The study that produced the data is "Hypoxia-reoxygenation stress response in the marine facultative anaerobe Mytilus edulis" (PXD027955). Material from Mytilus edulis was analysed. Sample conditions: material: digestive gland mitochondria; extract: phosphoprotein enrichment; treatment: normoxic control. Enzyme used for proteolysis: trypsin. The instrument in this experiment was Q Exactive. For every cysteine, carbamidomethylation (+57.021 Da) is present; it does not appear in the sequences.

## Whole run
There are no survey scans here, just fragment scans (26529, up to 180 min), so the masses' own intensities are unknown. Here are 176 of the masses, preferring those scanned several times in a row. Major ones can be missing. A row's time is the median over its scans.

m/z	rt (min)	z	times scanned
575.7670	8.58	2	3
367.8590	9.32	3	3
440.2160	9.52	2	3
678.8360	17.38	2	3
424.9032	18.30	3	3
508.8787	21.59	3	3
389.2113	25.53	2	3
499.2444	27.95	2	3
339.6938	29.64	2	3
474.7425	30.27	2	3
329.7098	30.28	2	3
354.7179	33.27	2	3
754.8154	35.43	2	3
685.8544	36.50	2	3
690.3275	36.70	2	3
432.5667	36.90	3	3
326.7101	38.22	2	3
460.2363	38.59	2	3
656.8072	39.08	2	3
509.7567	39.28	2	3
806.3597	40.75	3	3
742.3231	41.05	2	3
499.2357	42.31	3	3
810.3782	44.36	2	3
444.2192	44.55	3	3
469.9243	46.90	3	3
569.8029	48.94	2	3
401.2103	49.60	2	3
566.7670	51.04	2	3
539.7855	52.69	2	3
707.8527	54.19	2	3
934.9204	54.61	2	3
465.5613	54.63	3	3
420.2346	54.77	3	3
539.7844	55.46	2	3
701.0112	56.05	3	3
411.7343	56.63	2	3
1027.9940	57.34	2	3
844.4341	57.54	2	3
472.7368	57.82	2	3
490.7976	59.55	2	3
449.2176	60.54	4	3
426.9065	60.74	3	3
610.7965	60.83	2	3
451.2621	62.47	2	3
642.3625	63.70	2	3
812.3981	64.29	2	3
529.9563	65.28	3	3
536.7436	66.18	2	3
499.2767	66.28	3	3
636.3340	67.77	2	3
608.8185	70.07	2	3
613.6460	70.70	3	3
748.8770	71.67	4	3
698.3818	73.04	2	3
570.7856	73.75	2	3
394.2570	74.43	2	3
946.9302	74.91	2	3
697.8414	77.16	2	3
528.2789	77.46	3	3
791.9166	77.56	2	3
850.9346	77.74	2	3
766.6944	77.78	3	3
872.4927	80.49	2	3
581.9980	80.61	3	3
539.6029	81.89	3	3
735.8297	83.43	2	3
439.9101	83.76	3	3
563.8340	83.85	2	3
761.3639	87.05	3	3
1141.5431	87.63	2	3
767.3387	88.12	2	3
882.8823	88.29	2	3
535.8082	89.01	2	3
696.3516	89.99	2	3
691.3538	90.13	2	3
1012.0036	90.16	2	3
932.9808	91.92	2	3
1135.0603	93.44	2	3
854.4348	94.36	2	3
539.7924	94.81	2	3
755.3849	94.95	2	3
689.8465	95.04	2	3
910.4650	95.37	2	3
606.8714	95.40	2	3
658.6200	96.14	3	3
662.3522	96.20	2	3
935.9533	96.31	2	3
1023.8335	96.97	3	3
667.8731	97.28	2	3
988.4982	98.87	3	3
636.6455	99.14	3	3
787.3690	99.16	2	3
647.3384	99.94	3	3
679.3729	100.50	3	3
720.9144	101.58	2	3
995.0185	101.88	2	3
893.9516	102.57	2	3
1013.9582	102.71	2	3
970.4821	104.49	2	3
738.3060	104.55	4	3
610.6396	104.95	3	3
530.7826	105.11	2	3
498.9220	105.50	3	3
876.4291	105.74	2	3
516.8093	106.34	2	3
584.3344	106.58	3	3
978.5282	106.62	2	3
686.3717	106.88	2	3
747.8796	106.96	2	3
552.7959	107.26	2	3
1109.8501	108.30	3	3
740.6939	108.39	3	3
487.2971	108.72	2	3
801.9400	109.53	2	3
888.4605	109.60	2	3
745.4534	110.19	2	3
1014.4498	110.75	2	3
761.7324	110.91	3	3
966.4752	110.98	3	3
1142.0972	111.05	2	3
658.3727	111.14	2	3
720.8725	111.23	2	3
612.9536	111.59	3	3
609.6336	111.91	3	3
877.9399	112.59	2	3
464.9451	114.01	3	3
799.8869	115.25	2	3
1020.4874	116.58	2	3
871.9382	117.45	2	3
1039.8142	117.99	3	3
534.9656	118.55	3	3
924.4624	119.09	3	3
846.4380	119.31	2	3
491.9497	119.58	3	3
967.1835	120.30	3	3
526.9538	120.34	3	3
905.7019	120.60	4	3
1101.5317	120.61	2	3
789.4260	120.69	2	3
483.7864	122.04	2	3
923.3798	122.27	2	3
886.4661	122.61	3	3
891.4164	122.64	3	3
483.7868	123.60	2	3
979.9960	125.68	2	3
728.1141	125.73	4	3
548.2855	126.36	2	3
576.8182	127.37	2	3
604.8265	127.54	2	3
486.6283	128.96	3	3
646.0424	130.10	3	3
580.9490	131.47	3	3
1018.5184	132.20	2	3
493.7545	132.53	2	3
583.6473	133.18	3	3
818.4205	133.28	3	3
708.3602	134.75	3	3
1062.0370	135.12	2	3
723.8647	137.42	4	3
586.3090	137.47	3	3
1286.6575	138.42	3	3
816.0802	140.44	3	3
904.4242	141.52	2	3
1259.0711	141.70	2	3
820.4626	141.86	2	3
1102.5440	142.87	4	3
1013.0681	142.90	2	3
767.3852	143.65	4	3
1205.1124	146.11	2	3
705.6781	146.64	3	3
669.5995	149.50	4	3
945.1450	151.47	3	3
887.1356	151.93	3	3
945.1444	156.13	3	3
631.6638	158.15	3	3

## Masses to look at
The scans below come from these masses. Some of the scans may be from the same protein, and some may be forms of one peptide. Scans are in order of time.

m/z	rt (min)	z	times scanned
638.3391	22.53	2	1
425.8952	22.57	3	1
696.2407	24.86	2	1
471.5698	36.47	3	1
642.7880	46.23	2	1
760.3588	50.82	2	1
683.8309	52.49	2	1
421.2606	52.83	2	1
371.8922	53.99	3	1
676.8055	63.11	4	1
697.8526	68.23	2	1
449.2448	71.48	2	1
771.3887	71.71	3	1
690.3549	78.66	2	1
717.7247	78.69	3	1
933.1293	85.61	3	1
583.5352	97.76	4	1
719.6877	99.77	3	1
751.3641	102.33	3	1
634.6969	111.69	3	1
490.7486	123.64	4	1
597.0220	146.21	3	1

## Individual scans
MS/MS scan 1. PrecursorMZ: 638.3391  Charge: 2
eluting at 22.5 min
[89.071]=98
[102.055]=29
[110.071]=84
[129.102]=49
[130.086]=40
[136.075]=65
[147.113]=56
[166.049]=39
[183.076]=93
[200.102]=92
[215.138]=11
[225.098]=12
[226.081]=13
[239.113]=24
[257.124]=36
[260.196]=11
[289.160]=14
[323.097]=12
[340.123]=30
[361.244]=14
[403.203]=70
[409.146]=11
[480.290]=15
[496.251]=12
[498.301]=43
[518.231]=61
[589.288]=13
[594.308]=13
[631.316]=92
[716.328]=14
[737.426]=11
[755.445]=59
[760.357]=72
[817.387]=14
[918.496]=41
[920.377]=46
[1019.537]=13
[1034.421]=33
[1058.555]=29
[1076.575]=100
Interpreted peaks: 110.071 is immonium H, 129.102 is y1-H2O, 130.086 is y1-NH3, 136.075 is immonium Y, 147.113 is y1, 183.076 is b2-NH3, 200.102 is b2, 215.138 is int TI, 239.113 is b3-H2O, 257.124 is b3, 260.196 is y2, 361.244 is y3, 480.290 is y4-H2O, 498.301 is y4, 594.308 is y11-NH3++, 737.426 is y7-H2O, 755.445 is y7, 760.357 is b8-H2O, 918.496 is y8, 1058.555 is y10-H2O, 1076.575 is y10
Call: AQGTYGTVHTIK
Probability: 99%
From: Methyltransferase FkbM domain-containing protein (MEDL_57138, A0A8S3URS7)

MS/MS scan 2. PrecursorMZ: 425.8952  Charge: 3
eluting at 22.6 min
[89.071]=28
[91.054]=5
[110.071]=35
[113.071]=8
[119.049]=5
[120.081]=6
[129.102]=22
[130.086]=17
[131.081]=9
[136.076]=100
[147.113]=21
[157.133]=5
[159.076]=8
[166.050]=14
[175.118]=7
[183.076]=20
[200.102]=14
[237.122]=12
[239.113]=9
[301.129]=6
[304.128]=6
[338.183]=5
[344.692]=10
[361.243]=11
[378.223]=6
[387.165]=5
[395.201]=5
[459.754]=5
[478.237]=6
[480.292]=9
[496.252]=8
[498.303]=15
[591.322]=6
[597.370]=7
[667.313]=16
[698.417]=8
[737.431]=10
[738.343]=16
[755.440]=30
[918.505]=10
The same neutral mass as scan 1, in a different charge state and at about the same time. The peaks in common include scan 1's b2, y1, y3, y4, y7 and y8.
Interpreted peaks: 110.071 is immonium H, 129.102 is y1-H2O, 130.086 is y1-NH3, 131.081 is int GT-CO, 136.076 is immonium Y, 147.113 is y1, 159.076 is int GT, 183.076 is b2-NH3, 200.102 is b2, 239.113 is b3-H2O, 338.183 is int TVH, 361.243 is y3, 378.223 is y7++, 395.201 is int GTVH, 459.754 is y8++, 480.292 is y4-H2O, 498.303 is y4, 597.370 is y5, 698.417 is y6, 737.431 is y7-H2O, 755.440 is y7, 918.505 is y8
Call: AQGTYGTVHTIK
Probability: 99%
From: Methyltransferase FkbM domain-containing protein (MEDL_57138, A0A8S3URS7)

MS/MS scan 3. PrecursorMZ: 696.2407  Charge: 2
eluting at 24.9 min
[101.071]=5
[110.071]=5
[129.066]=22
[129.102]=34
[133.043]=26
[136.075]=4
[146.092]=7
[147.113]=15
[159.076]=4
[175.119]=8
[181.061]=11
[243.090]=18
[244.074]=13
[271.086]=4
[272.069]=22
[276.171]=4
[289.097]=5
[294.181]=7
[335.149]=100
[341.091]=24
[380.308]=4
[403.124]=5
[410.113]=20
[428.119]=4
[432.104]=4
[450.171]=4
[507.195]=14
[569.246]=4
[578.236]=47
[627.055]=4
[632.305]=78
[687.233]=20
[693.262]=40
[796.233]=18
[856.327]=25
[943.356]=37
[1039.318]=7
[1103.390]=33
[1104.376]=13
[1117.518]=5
Interpreted peaks: 101.071 is a1, 129.066 is int AG, 133.043 is immonium C(cam), 136.075 is immonium Y, 175.119 is y1, 271.086 is b2-H2O, 272.069 is b2-NH3, 289.097 is b2, 335.149 is y2, 432.104 is b3-NH3, 450.171 is y3, 507.195 is y4, 578.236 is y5, 687.233 is prec-H2O++, 693.262 is y6, 796.233 is b6-H2O, 856.327 is y7, 943.356 is y8, 1039.318 is b9-H2O, 1103.390 is y9
Call: QCCSYDAGDCR
Probability: 99%
From: Uncharacterized protein (MEDL_34386, A0A8S3SSJ3)

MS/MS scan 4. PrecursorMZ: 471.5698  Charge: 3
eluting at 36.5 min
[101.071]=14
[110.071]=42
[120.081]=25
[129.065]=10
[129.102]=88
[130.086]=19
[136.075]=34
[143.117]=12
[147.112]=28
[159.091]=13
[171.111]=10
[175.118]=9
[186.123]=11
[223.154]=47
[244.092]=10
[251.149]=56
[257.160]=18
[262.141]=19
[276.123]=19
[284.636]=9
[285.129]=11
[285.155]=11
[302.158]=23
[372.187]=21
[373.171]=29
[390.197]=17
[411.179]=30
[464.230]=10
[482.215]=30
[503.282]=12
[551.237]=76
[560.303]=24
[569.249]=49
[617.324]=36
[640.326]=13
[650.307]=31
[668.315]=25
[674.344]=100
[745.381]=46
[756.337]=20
Interpreted peaks: 101.071 is immonium Q, 110.071 is immonium H, 129.065 is int AG, 129.102 is y1-H2O, 130.086 is y1-NH3, 143.117 is int VA-CO, 147.112 is y1, 171.111 is int VA, 223.154 is a2, 244.092 is int QD, 251.149 is b2, 262.141 is y2, 276.123 is b5-H2O++, 285.129 is b5++, 285.155 is int VAGG, 372.187 is y3-H2O, 373.171 is y3-NH3, 390.197 is y3, 411.179 is b3, 482.215 is b4, 503.282 is y4, 551.237 is b5-H2O, 560.303 is y5, 569.249 is b5, 617.324 is y6, 640.326 is a6, 650.307 is b6-H2O, 668.315 is b6, 674.344 is y7, 745.381 is y8
Call: HICASVAGGGLQDK
Probability: 99%
From: Methyltransferase FkbM domain-containing protein (MEDL_57138, A0A8S3URS7)

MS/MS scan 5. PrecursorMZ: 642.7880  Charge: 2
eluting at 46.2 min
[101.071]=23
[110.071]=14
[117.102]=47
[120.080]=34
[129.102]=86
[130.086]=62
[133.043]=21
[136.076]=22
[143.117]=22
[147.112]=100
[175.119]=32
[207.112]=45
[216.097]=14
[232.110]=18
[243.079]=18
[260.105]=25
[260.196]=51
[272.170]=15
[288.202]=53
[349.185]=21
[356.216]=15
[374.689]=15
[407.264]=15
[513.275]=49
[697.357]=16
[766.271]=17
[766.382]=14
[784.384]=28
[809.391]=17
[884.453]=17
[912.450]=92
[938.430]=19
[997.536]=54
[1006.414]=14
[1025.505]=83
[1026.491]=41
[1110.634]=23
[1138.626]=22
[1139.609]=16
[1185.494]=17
Interpreted peaks: 101.071 is immonium Q, 120.080 is immonium F, 129.102 is y1-H2O, 130.086 is y1-NH3, 133.043 is immonium C(cam), 147.112 is y1, 232.110 is a2, 260.105 is b2, 260.196 is y2, 407.264 is y3, 809.391 is y6, 938.430 is y7, 1185.494 is y9
Call: VCSECQNFIK
Probability: 99%
From: Methyltransferase FkbM domain-containing protein (MEDL_57138, A0A8S3URS7)

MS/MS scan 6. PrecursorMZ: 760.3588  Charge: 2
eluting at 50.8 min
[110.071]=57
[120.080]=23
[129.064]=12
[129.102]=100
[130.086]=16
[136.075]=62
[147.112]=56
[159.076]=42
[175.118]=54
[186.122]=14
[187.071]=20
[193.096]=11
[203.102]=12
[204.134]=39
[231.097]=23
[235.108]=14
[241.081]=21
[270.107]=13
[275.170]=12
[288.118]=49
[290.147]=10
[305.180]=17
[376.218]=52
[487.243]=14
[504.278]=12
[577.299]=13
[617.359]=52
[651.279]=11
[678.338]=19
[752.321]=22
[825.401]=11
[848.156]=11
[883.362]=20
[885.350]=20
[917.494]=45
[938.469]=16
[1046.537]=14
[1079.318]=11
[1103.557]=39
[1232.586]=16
Interpreted peaks: 129.102 is y1-H2O, 130.086 is y1-NH3, 147.112 is y1, 159.076 is b2, 186.122 is y2-H2O, 187.071 is int GE, 204.134 is y2, 270.107 is b3-H2O, 288.118 is b3, 305.180 is y3, 376.218 is y4, 487.243 is y5-NH3, 504.278 is y5, 617.359 is y6, 885.350 is b9-H2O, 917.494 is y9, 1046.537 is y10, 1103.557 is y11
Call: TGEEGESNVLQATGK
Probability: 90%
From: RANBP3 (MEDL_64873, A0A8S3V9U4)

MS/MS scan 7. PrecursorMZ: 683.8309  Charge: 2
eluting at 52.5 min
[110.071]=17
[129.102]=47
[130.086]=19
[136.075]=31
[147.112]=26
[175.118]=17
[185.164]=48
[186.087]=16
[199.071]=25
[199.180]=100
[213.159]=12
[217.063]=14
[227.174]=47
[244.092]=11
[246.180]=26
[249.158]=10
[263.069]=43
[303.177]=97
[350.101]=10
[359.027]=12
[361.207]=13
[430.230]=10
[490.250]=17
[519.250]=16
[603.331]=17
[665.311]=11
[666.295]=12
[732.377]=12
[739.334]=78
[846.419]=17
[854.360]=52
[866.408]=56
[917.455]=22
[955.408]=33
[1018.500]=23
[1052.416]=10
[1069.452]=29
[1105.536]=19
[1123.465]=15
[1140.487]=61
Interpreted peaks: 136.075 is immonium Y, 175.118 is y1, 186.087 is int AN, 199.180 is a2, 227.174 is b2, 244.092 is int DQ, 303.177 is y2, 519.250 is y4, 739.334 is y6, 854.360 is y7, 955.408 is y8, 1052.416 is y9-NH3, 1069.452 is y9, 1123.465 is y10-NH3, 1140.487 is y10
Call: LIANTN[Deamidated]GYTDQR
Probability: 99%
From: Dystrophin, isoforms A/C/F/G/H,Dystrophin-related protein 2,Utrophin,Dystrophin,Dystrophin, isoform E,Dystrophin, isoform B,Dystrophin, isoform D (MEDL_12106, A0A8S3QP07)

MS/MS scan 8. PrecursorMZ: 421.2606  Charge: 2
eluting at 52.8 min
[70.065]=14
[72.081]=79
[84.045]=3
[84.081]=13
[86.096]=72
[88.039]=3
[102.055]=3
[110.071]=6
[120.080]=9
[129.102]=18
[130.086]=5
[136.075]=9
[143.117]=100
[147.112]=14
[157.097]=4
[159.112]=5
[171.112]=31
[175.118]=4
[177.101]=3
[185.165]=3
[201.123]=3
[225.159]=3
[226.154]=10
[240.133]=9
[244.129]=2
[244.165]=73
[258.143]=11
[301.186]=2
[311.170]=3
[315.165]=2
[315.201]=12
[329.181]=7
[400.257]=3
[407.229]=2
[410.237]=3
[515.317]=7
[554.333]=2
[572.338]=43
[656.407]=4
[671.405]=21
Interpreted peaks: 70.065 is immonium P, 72.081 is immonium V, 84.081 is immonium K-NH3, 86.096 is immonium L/I, 129.102 is y1-H2O, 130.086 is y1-NH3, 143.117 is a2, 147.112 is y1, 157.097 is int VG, 171.112 is b2, 201.123 is int SL, 226.154 is y2-H2O, 240.133 is int GSL-H2O, 244.129 is int VGS, 244.165 is y2, 258.143 is int GSL, 315.201 is y3, 329.181 is int GSLA, 515.317 is y5, 554.333 is y6-H2O, 572.338 is y6, 671.405 is y7
Call: GLVGSLAPK
Probability: 99%
From: DHRS4 (MEDL_55336, A0A8S3UPU8)

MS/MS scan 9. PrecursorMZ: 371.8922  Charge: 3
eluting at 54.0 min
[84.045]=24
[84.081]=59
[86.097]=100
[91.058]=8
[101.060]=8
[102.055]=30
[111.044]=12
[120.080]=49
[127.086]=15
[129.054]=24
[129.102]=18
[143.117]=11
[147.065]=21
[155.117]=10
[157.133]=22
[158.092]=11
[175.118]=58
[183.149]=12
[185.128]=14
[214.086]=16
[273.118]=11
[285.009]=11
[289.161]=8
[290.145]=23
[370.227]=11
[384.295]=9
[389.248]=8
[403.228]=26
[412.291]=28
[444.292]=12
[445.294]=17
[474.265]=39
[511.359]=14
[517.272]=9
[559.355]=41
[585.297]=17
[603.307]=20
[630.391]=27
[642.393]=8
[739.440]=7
Interpreted peaks: 84.045 is immonium E-H2O, 84.081 is immonium K-NH3, 86.097 is immonium L/I, 102.055 is immonium E, 157.133 is int LA-CO, 158.092 is y1-NH3, 175.118 is y1, 185.128 is int LA, 273.118 is y2-NH3, 290.145 is y2, 384.295 is a4, 403.228 is y3, 412.291 is b4, 474.265 is y4, 511.359 is b5, 585.297 is y5-H2O, 603.307 is y5
Call: KVLAVEALDR
Probability: 99%
From: Methyltransferase FkbM domain-containing protein (MEDL_57138, A0A8S3URS7)

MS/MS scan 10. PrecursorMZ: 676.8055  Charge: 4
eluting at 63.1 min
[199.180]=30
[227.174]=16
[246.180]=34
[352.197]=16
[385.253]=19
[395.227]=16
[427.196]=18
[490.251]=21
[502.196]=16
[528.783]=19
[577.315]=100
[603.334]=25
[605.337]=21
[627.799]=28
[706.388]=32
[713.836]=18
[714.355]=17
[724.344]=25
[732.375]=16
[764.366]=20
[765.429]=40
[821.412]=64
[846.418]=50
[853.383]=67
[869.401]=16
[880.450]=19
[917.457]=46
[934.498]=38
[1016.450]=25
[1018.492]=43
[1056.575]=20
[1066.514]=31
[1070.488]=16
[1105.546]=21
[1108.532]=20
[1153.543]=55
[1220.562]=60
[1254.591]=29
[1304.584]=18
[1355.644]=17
Interpreted peaks: 352.197 is b3, 395.227 is y3, 427.196 is b7++, 502.196 is int PM[Oxidation]QE, 627.799 is y11++, 713.836 is y13++, 724.344 is b6, 764.366 is y14++, 765.429 is y6, 853.383 is b7, 880.450 is y7, 1016.450 is b8, 1066.514 is y9, 1153.543 is y10, 1254.591 is y11, 1355.644 is y12
Call: LTHPM[Oxidation]QEYCTATTSGEDVRDFTK isolated at M+1
Probability: 98%
From: Dystrophin, isoforms A/C/F/G/H,Dystrophin-related protein 2,Utrophin,Dystrophin,Dystrophin, isoform E,Dystrophin, isoform B,Dystrophin, isoform D (MEDL_12106, A0A8S3QP07)

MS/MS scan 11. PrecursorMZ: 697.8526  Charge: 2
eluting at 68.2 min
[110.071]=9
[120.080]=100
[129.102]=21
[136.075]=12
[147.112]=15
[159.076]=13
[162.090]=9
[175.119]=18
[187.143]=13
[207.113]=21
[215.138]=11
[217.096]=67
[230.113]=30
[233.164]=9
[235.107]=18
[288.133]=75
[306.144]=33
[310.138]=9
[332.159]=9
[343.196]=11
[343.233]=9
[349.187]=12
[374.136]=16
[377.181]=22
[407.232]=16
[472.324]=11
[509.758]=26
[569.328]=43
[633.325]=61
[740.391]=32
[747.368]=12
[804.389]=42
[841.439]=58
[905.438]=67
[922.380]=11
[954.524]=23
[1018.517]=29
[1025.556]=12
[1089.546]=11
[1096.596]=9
Interpreted peaks: 120.080 is immonium F, 129.102 is y1-H2O, 147.112 is y1, 159.076 is int SA, 187.143 is int LT-CO, 207.113 is a2, 215.138 is int LT, 217.096 is b2-H2O, 230.113 is int SAA, 235.107 is b2, 288.133 is b3-H2O, 306.144 is b3, 343.196 is int SAAL, 343.233 is y3-CH4SO, 349.187 is a4, 374.136 is int PEM[Oxidation], 377.181 is b4, 407.232 is y3, 569.328 is y5-CH4SO, 633.325 is y5, 740.391 is y7-CH4SO, 747.368 is y6, 804.389 is y7, 841.439 is y8-CH4SO, 905.438 is y8, 954.524 is y9-CH4SO, 1018.517 is y9, 1025.556 is y10-CH4SO, 1096.596 is y11-CH4SO
Call: FSAALTGNPEM[Oxidation]LK
Probability: 99%
From: DHRS4 (MEDL_55336, A0A8S3UPU8)

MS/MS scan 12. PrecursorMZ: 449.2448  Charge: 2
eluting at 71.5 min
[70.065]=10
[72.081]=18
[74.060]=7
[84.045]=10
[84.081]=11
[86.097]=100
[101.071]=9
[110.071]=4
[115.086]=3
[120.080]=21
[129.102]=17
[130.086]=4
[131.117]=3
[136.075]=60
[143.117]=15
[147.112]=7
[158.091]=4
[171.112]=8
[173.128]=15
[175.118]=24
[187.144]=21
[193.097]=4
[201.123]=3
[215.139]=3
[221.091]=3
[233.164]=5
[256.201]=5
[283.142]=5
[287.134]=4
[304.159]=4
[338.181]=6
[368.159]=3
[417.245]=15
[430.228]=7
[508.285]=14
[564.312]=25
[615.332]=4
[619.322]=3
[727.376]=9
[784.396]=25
Interpreted peaks: 84.045 is immonium E-H2O, 86.097 is immonium L/I, 120.080 is immonium F, 136.075 is immonium Y, 143.117 is a2, 158.091 is y1-NH3, 171.112 is b2, 175.118 is y1, 193.097 is int GY-CO, 221.091 is int GY, 287.134 is y2-NH3, 304.159 is y2, 368.159 is int GYF, 417.245 is y3, 564.312 is y4, 727.376 is y5, 784.396 is y6
Call: LGYFIER
Probability: 99%
From: BTB domain-containing protein (MEDL_69109, A0A8S3VSS4)

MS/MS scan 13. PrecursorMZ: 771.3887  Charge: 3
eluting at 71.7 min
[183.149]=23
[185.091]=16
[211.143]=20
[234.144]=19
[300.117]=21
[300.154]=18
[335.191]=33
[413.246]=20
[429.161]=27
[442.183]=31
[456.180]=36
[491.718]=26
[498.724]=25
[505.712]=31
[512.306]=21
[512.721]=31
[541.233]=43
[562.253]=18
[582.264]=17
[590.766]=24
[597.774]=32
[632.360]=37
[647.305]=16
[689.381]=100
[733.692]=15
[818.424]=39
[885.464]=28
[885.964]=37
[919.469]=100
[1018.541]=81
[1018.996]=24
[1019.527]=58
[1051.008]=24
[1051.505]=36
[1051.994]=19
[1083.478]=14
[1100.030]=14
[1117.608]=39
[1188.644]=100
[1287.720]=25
Interpreted peaks: 183.149 is a2, 185.091 is int PS, 211.143 is b2, 234.144 is y2, 300.117 is int PSD, 335.191 is y3, 429.161 is int PSDE, 512.721 is b9++, 562.253 is b10++, 597.774 is b11++, 632.360 is y6, 647.305 is b12++, 689.381 is y7, 818.424 is y8, 885.464 is y17++, 885.964 is y17++ iso1, 919.469 is y9, 1018.541 is y10, 1051.008 is y20++, 1051.505 is y20++ iso1, 1117.608 is y11, 1188.644 is y12, 1287.720 is y13
Call: LPSDEPM[Oxidation]THVAVVTEGPSLTSK isolated at M+1
Probability: 95%
From: QCR2 (MEDL_49481, A0A8S3U2W9)

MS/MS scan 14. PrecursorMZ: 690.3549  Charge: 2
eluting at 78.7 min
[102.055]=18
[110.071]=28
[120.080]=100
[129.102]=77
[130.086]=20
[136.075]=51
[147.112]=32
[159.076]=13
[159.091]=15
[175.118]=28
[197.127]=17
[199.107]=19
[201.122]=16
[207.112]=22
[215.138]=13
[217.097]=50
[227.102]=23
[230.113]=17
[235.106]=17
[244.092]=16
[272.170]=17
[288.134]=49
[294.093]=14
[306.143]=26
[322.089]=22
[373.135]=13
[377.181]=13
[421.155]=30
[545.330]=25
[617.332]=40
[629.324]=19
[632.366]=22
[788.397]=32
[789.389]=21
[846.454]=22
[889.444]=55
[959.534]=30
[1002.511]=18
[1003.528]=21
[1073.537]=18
Interpreted peaks: 102.055 is immonium E, 120.080 is immonium F, 129.102 is y1-H2O, 130.086 is y1-NH3, 147.112 is y1, 159.076 is int SA, 197.127 is int LT-H2O, 199.107 is int PE-CO, 207.112 is a2, 215.138 is int LT, 217.097 is b2-H2O, 227.102 is int PE, 230.113 is int SAA, 235.106 is b2, 288.134 is b3-H2O, 306.143 is b3, 377.181 is b4, 617.332 is y5, 788.397 is y7, 889.444 is y8, 1002.511 is y9
Call: FSAALTGNPEMLK isolated at M+1
Probability: 99%
From: DHRS4 (MEDL_55336, A0A8S3UPU8)

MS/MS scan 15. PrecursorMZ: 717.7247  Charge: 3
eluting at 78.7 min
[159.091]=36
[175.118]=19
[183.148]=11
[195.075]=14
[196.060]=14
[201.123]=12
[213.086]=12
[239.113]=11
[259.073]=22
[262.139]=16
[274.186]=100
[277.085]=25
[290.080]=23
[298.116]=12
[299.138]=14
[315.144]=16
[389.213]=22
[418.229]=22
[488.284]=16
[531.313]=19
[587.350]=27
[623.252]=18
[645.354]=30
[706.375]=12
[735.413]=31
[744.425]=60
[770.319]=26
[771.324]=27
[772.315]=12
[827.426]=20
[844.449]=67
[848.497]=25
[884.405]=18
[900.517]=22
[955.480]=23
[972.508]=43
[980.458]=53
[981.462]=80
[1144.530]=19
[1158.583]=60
Interpreted peaks: 201.123 is b2, 262.139 is y2, 418.229 is y4, 531.313 is y5, 645.354 is y6, 735.413 is b7, 744.425 is y7, 848.497 is b8, 900.517 is y9
Call: VTLVHNAISNSNGVVNLGVDK isolated at M+1
Probability: 85%
From: Methyltransferase FkbM domain-containing protein (MEDL_57138, A0A8S3URS7)

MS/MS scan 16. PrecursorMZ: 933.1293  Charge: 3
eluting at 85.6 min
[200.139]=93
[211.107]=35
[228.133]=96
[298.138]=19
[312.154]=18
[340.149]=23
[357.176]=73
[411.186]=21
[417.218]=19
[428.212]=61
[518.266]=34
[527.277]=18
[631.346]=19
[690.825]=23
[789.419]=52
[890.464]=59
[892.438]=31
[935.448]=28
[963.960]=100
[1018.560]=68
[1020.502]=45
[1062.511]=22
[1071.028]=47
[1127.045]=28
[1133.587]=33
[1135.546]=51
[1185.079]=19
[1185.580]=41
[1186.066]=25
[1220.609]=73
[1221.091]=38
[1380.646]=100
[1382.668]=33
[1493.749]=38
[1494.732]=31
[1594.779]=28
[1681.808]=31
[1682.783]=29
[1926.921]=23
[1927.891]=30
Interpreted peaks: nothing assigned
Call: unknown

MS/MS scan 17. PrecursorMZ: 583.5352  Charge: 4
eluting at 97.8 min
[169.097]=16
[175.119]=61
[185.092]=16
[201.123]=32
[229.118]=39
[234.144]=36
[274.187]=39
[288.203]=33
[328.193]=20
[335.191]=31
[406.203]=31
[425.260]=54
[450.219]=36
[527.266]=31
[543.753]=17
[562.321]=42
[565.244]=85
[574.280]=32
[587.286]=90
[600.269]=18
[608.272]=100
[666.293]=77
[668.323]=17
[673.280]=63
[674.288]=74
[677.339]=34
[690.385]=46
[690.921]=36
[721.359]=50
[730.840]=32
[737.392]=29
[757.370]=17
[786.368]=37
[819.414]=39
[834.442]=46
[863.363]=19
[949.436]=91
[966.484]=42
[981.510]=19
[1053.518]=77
Interpreted peaks: 175.119 is y1, 201.123 is a2, 229.118 is b2, 288.203 is y2, 425.260 is y3, 527.266 is y8++, 562.321 is y4, 600.269 is b5-H2O, 668.323 is y11-H2O++, 677.339 is y11++, 690.385 is y5, 819.414 is y6, 863.363 is b7, 966.484 is y7, 1053.518 is y8
Call: LDLM[Oxidation]EMNIATQSFEQHHLR isolated at M+2
Probability: 70%
Not ruled out: LDLMEM[Oxidation]NIATQSFEQHHLR isolated at M+2 [25%]
The fragments leave the site open.
From: Dystrophin, isoforms A/C/F/G/H,Dystrophin-related protein 2,Utrophin,Dystrophin,Dystrophin, isoform E,Dystrophin, isoform B,Dystrophin, isoform D (MEDL_12106, A0A8S3QP07)

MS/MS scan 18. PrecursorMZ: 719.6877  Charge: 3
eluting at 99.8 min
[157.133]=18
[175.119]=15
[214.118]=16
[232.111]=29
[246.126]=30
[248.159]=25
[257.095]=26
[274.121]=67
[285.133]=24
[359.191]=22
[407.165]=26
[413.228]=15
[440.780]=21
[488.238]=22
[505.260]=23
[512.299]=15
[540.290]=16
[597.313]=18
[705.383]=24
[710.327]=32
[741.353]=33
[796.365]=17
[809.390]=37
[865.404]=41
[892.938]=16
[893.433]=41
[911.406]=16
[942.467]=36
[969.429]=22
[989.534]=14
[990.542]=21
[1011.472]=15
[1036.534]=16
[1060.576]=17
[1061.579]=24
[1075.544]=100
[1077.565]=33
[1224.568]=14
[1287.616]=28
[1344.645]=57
Interpreted peaks: 246.126 is a2, 248.159 is y2, 274.121 is b2, 285.133 is int FH, 359.191 is y3-H2O, 407.165 is int HGPD, 488.238 is y4-NH3, 505.260 is y4, 705.383 is y6, 741.353 is y13++, 865.404 is y7, 892.938 is y16++, 942.467 is y17++, 1075.544 is y9, 1287.616 is y11, 1344.645 is y12
Call: LCVGVFHGPDPLCSIQETK
Probability: 99%
From: PIK3CA_B_D (MEDL_61433, A0A8S3V4B9)

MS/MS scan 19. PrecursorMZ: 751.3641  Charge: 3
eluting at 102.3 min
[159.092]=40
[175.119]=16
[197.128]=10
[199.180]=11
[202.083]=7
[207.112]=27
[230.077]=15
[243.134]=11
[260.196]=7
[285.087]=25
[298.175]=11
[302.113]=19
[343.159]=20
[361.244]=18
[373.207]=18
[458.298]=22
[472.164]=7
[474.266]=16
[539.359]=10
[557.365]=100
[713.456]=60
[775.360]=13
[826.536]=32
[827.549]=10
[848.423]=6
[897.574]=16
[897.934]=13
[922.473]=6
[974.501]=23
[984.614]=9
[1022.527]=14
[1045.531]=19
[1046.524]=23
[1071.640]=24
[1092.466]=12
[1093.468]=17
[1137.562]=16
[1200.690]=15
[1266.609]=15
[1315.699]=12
Interpreted peaks: nothing assigned
Call: not identified

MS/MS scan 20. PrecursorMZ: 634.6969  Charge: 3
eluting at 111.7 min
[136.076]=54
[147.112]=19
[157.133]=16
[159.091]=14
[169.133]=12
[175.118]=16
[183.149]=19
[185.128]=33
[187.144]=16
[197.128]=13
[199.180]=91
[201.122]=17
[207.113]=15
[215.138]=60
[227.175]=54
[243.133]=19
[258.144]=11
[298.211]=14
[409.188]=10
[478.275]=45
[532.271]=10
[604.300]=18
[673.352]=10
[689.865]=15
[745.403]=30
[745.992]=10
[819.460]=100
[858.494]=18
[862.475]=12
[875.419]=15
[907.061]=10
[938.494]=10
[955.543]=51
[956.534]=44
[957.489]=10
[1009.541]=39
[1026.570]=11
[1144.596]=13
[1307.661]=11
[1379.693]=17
Interpreted peaks: 136.076 is immonium Y, 147.112 is y1, 157.133 is int LA-CO, 185.128 is int LA, 187.144 is y3++, 199.180 is a2, 227.175 is b2, 298.211 is int LLA, 673.352 is int PGEYLL, 819.460 is y7, 1144.596 is y10, 1307.661 is y11
Call: LLLALAYSTHPGEYLLK
Probability: 99%
From: MTTP (MEDL_52423, A0A8S3U2B6)

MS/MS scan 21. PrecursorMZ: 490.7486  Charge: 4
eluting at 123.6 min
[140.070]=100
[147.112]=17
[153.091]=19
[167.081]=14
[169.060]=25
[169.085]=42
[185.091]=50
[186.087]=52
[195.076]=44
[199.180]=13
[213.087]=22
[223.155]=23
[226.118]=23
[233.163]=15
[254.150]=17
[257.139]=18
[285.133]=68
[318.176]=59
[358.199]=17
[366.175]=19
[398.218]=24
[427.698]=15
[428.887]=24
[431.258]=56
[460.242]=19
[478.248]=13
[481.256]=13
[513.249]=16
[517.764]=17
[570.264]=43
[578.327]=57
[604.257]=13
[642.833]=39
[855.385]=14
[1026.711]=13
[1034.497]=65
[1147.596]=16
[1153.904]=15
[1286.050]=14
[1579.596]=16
Interpreted peaks: 147.112 is y1, 213.087 is b2-H2O, 318.176 is y3, 358.199 is y6++, 366.175 is int HID, 398.218 is int LFH, 428.887 is y11+++, 431.258 is y4, 460.242 is y8++, 517.764 is y9++, 578.327 is y5, 642.833 is y11++, 1034.497 is y9, 1147.596 is y10
Call: ETGQLFHIDFGHFLGNK
Probability: 99%
From: PIK3CA_B_D (MEDL_61433, A0A8S3V4B9)

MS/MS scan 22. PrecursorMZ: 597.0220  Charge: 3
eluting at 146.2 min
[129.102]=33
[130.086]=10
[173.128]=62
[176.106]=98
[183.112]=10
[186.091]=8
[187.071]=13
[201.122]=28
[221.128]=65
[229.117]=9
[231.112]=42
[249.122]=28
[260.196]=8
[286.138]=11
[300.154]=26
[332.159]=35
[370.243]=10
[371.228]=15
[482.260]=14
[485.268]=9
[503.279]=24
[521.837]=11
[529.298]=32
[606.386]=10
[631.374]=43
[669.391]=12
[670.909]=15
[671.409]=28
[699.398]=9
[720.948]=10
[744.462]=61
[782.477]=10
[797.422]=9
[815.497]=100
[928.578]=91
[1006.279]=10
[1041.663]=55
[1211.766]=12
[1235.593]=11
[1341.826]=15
Interpreted peaks: 129.102 is y1-H2O, 130.086 is y1-NH3, 173.128 is int TV-CO, 183.112 is int TV-H2O, 187.071 is int EG, 201.122 is int TV, 221.128 is a2, 229.117 is int VE, 231.112 is b2-H2O, 249.122 is b2, 260.196 is y2, 286.138 is int VEG, 300.154 is int EGI, 332.159 is b3-H2O, 370.243 is y3-H2O, 371.228 is y3-NH3, 485.268 is y4-H2O, 503.279 is y4, 606.386 is y11++, 631.374 is y5, 670.909 is y12++, 744.462 is y6, 815.497 is y7, 928.578 is y8, 1041.663 is y9, 1211.766 is y11
Call: FTTVEGILLAIKDQLK
Probability: 99%
From: K06874 (MEDL_47506, A0A8S3TMG1)

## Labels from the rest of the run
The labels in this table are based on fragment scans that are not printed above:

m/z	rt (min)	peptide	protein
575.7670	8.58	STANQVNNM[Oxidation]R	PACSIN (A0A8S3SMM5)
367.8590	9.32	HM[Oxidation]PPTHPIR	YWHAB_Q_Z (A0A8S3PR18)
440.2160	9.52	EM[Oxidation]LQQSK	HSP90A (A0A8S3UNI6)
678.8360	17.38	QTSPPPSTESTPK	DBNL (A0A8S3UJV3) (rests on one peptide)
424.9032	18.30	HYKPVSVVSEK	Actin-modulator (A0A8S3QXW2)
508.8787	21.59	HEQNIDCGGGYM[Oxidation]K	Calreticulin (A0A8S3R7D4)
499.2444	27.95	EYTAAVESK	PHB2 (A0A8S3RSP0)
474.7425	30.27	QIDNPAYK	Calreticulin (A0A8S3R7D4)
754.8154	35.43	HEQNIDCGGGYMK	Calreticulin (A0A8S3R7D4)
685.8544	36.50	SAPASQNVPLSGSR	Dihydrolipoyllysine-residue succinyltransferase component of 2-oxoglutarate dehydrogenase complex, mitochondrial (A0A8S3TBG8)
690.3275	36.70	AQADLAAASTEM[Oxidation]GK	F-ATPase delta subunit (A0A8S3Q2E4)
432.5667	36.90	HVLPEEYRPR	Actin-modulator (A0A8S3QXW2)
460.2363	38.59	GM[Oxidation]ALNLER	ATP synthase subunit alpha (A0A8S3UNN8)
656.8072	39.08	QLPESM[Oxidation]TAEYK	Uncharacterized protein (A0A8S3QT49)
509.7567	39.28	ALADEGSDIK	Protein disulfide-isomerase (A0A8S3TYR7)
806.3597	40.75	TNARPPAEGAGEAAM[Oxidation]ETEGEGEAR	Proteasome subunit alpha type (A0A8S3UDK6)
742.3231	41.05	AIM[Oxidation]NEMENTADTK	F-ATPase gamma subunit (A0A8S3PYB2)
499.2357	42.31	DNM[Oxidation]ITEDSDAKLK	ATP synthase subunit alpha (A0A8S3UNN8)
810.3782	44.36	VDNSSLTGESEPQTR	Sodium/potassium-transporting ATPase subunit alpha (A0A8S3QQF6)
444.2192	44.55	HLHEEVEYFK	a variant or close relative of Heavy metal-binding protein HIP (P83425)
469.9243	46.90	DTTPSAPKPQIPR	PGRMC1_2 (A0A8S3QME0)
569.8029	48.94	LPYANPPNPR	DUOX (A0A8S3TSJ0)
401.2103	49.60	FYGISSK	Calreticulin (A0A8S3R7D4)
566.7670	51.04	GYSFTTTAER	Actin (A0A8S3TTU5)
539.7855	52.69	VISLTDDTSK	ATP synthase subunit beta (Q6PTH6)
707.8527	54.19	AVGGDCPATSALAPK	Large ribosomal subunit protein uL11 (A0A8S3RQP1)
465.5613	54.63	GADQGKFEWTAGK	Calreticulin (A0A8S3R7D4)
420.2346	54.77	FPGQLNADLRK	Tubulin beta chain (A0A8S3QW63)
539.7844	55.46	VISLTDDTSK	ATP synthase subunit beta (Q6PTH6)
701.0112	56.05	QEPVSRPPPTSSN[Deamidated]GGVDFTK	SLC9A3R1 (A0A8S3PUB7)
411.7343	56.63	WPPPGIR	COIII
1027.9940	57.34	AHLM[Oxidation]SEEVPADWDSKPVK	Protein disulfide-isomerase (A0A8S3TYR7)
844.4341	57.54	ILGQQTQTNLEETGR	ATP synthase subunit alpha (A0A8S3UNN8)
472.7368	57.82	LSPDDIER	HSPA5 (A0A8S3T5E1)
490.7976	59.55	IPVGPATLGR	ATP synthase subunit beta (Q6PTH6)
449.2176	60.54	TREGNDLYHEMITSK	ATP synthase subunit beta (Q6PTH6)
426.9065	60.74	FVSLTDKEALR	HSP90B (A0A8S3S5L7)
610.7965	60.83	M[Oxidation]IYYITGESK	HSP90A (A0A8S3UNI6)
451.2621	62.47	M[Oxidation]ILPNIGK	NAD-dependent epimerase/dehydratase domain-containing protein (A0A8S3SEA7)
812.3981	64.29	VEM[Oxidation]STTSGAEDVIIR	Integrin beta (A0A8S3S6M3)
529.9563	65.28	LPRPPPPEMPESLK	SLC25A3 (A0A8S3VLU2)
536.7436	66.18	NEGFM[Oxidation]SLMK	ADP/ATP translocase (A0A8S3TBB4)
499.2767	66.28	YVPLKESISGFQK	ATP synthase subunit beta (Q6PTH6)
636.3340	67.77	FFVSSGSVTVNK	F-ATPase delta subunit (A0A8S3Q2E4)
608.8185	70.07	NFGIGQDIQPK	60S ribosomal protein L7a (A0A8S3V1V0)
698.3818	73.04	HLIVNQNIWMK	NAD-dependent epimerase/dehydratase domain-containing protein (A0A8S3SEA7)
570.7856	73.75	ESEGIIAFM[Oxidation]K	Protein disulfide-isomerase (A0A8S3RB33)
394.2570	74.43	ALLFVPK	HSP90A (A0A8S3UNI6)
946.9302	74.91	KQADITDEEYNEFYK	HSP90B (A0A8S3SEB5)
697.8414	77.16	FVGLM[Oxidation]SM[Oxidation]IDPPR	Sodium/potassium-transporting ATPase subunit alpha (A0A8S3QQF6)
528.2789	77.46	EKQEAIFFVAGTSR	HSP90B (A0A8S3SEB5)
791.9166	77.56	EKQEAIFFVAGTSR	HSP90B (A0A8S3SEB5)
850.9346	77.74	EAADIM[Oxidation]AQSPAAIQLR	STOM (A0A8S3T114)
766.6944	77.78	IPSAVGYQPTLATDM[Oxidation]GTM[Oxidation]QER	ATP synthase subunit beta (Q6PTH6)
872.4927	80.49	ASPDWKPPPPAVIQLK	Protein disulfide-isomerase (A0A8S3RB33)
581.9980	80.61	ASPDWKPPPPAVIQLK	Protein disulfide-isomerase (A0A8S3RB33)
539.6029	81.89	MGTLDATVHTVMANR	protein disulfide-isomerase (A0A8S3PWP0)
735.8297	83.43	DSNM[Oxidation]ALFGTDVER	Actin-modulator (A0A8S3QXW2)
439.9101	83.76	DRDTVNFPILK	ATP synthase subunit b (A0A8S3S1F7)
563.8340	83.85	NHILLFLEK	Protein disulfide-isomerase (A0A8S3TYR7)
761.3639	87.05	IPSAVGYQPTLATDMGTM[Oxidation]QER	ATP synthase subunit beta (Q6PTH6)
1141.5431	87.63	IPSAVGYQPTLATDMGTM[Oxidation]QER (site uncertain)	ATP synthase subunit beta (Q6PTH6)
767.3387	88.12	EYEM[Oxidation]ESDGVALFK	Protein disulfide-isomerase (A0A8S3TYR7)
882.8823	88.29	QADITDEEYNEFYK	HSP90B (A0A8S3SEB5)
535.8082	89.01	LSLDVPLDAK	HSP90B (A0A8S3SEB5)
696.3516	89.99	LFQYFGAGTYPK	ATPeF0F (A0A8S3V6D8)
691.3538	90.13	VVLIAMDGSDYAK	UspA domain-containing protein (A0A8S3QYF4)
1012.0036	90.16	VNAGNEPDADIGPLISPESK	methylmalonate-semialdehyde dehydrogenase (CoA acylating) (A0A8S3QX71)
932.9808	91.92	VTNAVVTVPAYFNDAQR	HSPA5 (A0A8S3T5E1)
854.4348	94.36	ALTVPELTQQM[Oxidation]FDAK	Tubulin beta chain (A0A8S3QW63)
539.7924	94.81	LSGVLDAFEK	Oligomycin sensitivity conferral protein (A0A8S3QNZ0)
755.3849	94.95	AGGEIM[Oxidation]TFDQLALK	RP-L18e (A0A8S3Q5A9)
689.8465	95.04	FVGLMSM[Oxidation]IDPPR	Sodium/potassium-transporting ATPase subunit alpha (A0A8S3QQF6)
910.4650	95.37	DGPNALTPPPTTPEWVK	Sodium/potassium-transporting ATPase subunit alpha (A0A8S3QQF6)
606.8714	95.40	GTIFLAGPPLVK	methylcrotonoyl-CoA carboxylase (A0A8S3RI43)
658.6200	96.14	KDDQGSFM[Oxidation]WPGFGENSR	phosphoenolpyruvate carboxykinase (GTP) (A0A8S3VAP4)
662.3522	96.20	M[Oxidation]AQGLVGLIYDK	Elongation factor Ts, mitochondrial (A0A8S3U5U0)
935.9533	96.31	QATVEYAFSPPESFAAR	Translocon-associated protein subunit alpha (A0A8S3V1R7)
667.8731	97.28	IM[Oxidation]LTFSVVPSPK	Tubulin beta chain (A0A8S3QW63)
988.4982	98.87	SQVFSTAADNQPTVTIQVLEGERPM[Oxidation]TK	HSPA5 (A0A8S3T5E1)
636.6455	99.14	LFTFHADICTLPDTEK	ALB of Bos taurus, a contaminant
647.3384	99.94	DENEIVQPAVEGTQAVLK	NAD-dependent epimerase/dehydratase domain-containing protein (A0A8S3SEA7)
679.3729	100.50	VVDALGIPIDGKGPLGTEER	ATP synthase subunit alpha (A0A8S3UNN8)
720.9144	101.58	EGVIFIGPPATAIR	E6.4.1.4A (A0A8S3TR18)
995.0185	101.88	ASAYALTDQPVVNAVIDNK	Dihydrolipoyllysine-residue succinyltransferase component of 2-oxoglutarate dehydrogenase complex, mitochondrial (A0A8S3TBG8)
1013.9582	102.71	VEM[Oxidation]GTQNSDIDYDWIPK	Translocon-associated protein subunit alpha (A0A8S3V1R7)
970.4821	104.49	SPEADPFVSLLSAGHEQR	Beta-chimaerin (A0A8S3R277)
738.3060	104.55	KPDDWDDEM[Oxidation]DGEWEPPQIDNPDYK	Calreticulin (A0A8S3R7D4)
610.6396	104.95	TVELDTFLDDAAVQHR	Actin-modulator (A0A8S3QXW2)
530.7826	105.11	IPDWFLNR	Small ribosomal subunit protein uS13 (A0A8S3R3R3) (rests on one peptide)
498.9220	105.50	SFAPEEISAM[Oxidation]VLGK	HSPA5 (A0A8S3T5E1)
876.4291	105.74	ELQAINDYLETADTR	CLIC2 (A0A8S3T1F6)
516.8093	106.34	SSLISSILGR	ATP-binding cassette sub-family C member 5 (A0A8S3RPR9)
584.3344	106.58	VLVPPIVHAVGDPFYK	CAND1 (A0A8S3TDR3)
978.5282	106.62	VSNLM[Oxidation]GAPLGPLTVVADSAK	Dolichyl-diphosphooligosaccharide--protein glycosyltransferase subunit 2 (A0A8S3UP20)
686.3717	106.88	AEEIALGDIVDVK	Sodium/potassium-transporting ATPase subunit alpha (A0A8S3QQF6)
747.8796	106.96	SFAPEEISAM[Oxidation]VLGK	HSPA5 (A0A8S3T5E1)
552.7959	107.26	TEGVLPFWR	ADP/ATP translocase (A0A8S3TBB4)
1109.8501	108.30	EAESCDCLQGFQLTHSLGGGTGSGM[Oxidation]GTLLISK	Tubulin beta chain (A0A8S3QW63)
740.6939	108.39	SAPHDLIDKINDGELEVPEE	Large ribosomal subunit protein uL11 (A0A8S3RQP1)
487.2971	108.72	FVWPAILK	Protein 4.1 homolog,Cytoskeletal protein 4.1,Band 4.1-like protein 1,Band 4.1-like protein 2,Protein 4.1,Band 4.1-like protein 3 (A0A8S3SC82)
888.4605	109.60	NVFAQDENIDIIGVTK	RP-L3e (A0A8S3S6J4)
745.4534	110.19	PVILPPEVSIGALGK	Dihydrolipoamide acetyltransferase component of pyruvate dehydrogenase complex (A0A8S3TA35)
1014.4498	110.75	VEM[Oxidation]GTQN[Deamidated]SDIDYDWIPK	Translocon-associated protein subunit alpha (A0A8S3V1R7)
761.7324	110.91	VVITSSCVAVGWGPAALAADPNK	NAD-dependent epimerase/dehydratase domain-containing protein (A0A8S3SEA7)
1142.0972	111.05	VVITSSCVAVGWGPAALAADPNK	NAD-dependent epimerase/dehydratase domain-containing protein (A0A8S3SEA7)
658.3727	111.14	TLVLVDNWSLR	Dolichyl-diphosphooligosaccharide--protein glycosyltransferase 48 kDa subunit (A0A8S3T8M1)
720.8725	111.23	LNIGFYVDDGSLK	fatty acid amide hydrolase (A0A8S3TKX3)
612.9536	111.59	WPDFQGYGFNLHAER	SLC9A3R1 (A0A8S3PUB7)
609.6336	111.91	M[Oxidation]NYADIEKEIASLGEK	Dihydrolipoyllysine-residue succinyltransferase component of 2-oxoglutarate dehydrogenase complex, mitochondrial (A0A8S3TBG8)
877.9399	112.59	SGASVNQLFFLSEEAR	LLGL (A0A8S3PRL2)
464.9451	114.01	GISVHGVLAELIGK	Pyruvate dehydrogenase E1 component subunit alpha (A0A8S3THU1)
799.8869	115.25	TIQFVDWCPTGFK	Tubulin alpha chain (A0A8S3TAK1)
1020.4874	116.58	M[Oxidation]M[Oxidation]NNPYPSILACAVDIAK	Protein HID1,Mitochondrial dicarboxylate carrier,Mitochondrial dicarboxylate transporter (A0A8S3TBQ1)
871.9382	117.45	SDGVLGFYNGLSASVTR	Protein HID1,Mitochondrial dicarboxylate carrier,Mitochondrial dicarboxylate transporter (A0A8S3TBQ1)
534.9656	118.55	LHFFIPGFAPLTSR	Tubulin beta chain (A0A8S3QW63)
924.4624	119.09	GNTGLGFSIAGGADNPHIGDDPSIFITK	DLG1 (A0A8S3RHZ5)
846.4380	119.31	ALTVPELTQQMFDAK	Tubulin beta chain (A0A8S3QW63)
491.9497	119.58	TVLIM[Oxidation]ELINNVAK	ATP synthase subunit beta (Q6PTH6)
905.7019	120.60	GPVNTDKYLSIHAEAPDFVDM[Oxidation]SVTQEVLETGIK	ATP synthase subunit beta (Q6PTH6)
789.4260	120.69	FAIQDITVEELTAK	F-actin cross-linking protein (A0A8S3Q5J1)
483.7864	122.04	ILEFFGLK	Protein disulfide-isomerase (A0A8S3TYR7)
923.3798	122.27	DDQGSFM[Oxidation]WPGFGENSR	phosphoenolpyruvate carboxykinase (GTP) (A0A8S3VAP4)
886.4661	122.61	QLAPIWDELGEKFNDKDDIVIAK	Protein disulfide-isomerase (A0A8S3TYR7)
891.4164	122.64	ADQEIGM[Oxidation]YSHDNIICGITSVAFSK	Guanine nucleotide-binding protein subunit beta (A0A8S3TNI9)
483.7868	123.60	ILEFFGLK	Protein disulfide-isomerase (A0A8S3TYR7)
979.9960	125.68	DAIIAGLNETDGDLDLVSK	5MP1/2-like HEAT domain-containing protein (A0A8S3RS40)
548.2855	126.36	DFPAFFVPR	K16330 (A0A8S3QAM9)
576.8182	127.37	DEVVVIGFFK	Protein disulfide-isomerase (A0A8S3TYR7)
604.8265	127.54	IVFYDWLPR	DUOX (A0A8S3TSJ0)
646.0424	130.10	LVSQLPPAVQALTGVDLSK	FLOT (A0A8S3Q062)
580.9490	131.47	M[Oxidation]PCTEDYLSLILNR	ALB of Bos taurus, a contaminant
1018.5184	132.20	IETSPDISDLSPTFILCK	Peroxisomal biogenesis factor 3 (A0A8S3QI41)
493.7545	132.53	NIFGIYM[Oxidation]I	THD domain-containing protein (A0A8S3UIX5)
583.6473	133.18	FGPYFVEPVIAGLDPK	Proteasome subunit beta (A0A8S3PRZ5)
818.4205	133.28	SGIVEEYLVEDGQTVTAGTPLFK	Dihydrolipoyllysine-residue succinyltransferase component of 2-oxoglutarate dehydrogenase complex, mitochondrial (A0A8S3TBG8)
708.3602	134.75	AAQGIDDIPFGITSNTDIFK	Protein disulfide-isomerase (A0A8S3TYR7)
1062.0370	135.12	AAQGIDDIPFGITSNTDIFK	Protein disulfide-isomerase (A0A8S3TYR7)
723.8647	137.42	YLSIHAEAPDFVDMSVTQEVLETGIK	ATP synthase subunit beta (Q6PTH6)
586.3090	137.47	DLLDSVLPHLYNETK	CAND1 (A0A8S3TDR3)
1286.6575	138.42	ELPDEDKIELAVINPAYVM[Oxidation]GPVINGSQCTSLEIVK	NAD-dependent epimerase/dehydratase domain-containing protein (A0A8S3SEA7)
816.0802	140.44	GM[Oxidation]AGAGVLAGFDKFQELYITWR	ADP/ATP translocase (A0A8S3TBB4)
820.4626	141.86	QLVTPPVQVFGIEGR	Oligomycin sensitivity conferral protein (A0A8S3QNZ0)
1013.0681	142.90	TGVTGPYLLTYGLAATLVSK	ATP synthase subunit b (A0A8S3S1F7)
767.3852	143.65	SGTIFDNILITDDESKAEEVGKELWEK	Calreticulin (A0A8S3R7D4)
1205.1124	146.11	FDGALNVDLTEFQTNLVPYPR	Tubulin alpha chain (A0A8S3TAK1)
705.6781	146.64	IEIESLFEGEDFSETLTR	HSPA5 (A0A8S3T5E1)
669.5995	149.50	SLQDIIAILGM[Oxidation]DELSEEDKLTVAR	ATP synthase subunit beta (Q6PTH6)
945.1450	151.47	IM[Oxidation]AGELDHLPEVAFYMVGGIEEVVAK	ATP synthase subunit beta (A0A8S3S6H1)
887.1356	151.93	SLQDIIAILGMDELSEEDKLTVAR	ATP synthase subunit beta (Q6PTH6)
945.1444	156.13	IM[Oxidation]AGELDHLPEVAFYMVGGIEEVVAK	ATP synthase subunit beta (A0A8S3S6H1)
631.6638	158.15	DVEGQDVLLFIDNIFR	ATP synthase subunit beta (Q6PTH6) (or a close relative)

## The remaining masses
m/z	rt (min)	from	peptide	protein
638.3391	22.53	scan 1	AQGTYGTVHTIK	Methyltransferase FkbM domain-containing protein (A0A8S3URS7)
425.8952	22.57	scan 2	AQGTYGTVHTIK	Methyltransferase FkbM domain-containing protein (A0A8S3URS7)
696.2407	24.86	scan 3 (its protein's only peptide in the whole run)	QCCSYDAGDCR	Uncharacterized protein (A0A8S3SSJ3) (rests on one peptide)
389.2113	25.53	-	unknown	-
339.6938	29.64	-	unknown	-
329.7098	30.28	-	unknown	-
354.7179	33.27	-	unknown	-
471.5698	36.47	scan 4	HICASVAGGGLQDK	Methyltransferase FkbM domain-containing protein (A0A8S3URS7)
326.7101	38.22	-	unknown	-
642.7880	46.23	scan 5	VCSECQNFIK	Methyltransferase FkbM domain-containing protein (A0A8S3URS7)
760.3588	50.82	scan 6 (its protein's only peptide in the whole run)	TGEEGESNVLQATGK	RANBP3 (A0A8S3V9U4) (rests on one peptide)
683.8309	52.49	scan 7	LIANTN[Deamidated]GYTDQR	Dystrophin, isoforms A/C/F/G/H,Dystrophin-related protein 2,Utrophin,Dystrophin,Dystrophin, isoform E,Dystrophin, isoform B,Dystrophin, isoform D (A0A8S3QP07)
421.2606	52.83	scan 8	GLVGSLAPK	DHRS4 (A0A8S3UPU8)
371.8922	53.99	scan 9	KVLAVEALDR	Methyltransferase FkbM domain-containing protein (A0A8S3URS7)
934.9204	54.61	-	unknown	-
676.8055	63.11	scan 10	LTHPM[Oxidation]QEYCTATTSGEDVRDFTK isolated at M+1	Dystrophin, isoforms A/C/F/G/H,Dystrophin-related protein 2,Utrophin,Dystrophin,Dystrophin, isoform E,Dystrophin, isoform B,Dystrophin, isoform D (A0A8S3QP07)
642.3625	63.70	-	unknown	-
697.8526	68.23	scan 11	FSAALTGNPEM[Oxidation]LK	DHRS4 (A0A8S3UPU8)
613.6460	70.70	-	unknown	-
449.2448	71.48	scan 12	LGYFIER	BTB domain-containing protein (A0A8S3VSS4)
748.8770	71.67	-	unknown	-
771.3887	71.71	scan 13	LPSDEPM[Oxidation]THVAVVTEGPSLTSK isolated at M+1	QCR2 (A0A8S3U2W9)
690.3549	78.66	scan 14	FSAALTGNPEMLK isolated at M+1	DHRS4 (A0A8S3UPU8)
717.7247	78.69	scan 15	VTLVHNAISNSNGVVNLGVDK isolated at M+1	Methyltransferase FkbM domain-containing protein (A0A8S3URS7)
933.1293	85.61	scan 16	unknown	-
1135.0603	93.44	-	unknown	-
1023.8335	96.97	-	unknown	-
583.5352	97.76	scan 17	LDLM[Oxidation]EMNIATQSFEQHHLR isolated at M+2 (site uncertain)	Dystrophin, isoforms A/C/F/G/H,Dystrophin-related protein 2,Utrophin,Dystrophin,Dystrophin, isoform E,Dystrophin, isoform B,Dystrophin, isoform D (A0A8S3QP07)
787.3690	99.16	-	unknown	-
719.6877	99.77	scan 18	LCVGVFHGPDPLCSIQETK	PIK3CA_B_D (A0A8S3V4B9)
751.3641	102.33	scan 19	unknown	-
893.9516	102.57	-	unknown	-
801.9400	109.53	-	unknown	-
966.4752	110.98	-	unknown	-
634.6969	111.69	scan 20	LLLALAYSTHPGEYLLK	MTTP (A0A8S3U2B6)
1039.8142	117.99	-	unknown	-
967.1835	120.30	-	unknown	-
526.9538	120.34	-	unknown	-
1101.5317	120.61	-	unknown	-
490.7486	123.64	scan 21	ETGQLFHIDFGHFLGNK	PIK3CA_B_D (A0A8S3V4B9)
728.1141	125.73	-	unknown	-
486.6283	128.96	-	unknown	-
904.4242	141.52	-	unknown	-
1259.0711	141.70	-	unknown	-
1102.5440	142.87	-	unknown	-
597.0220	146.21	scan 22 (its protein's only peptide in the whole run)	FTTVEGILLAIKDQLK	K06874 (A0A8S3TMG1) (rests on one peptide)

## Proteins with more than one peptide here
- Scans 1, 2, 4, 5, 9 and 15: 5 peptides of Methyltransferase FkbM domain-containing protein (MEDL_57138, A0A8S3URS7). These scans cover residues 75-84, 157-166, 170-204 and 227-238 of its 338 residues.
- Scans 7, 10 and 17: 3 peptides of Dystrophin, isoforms A/C/F/G/H,Dystrophin-related protein 2,Utrophin,Dystrophin,Dystrophin, isoform E,Dystrophin, isoform B,Dystrophin, isoform D (MEDL_12106, A0A8S3QP07). These scans cover residues 406-424, 464-475 and 595-617 of its 930 residues.
- Scans 8, 11 and 14: 2 peptides of DHRS4 (MEDL_55336, A0A8S3UPU8). These scans cover residues 188-196 and 212-224 of its 271 residues.
- Scans 18 and 21: 2 peptides of PIK3CA_B_D (MEDL_61433, A0A8S3V4B9). These scans cover residues 352-370 and 945-961 of its 1081 residues.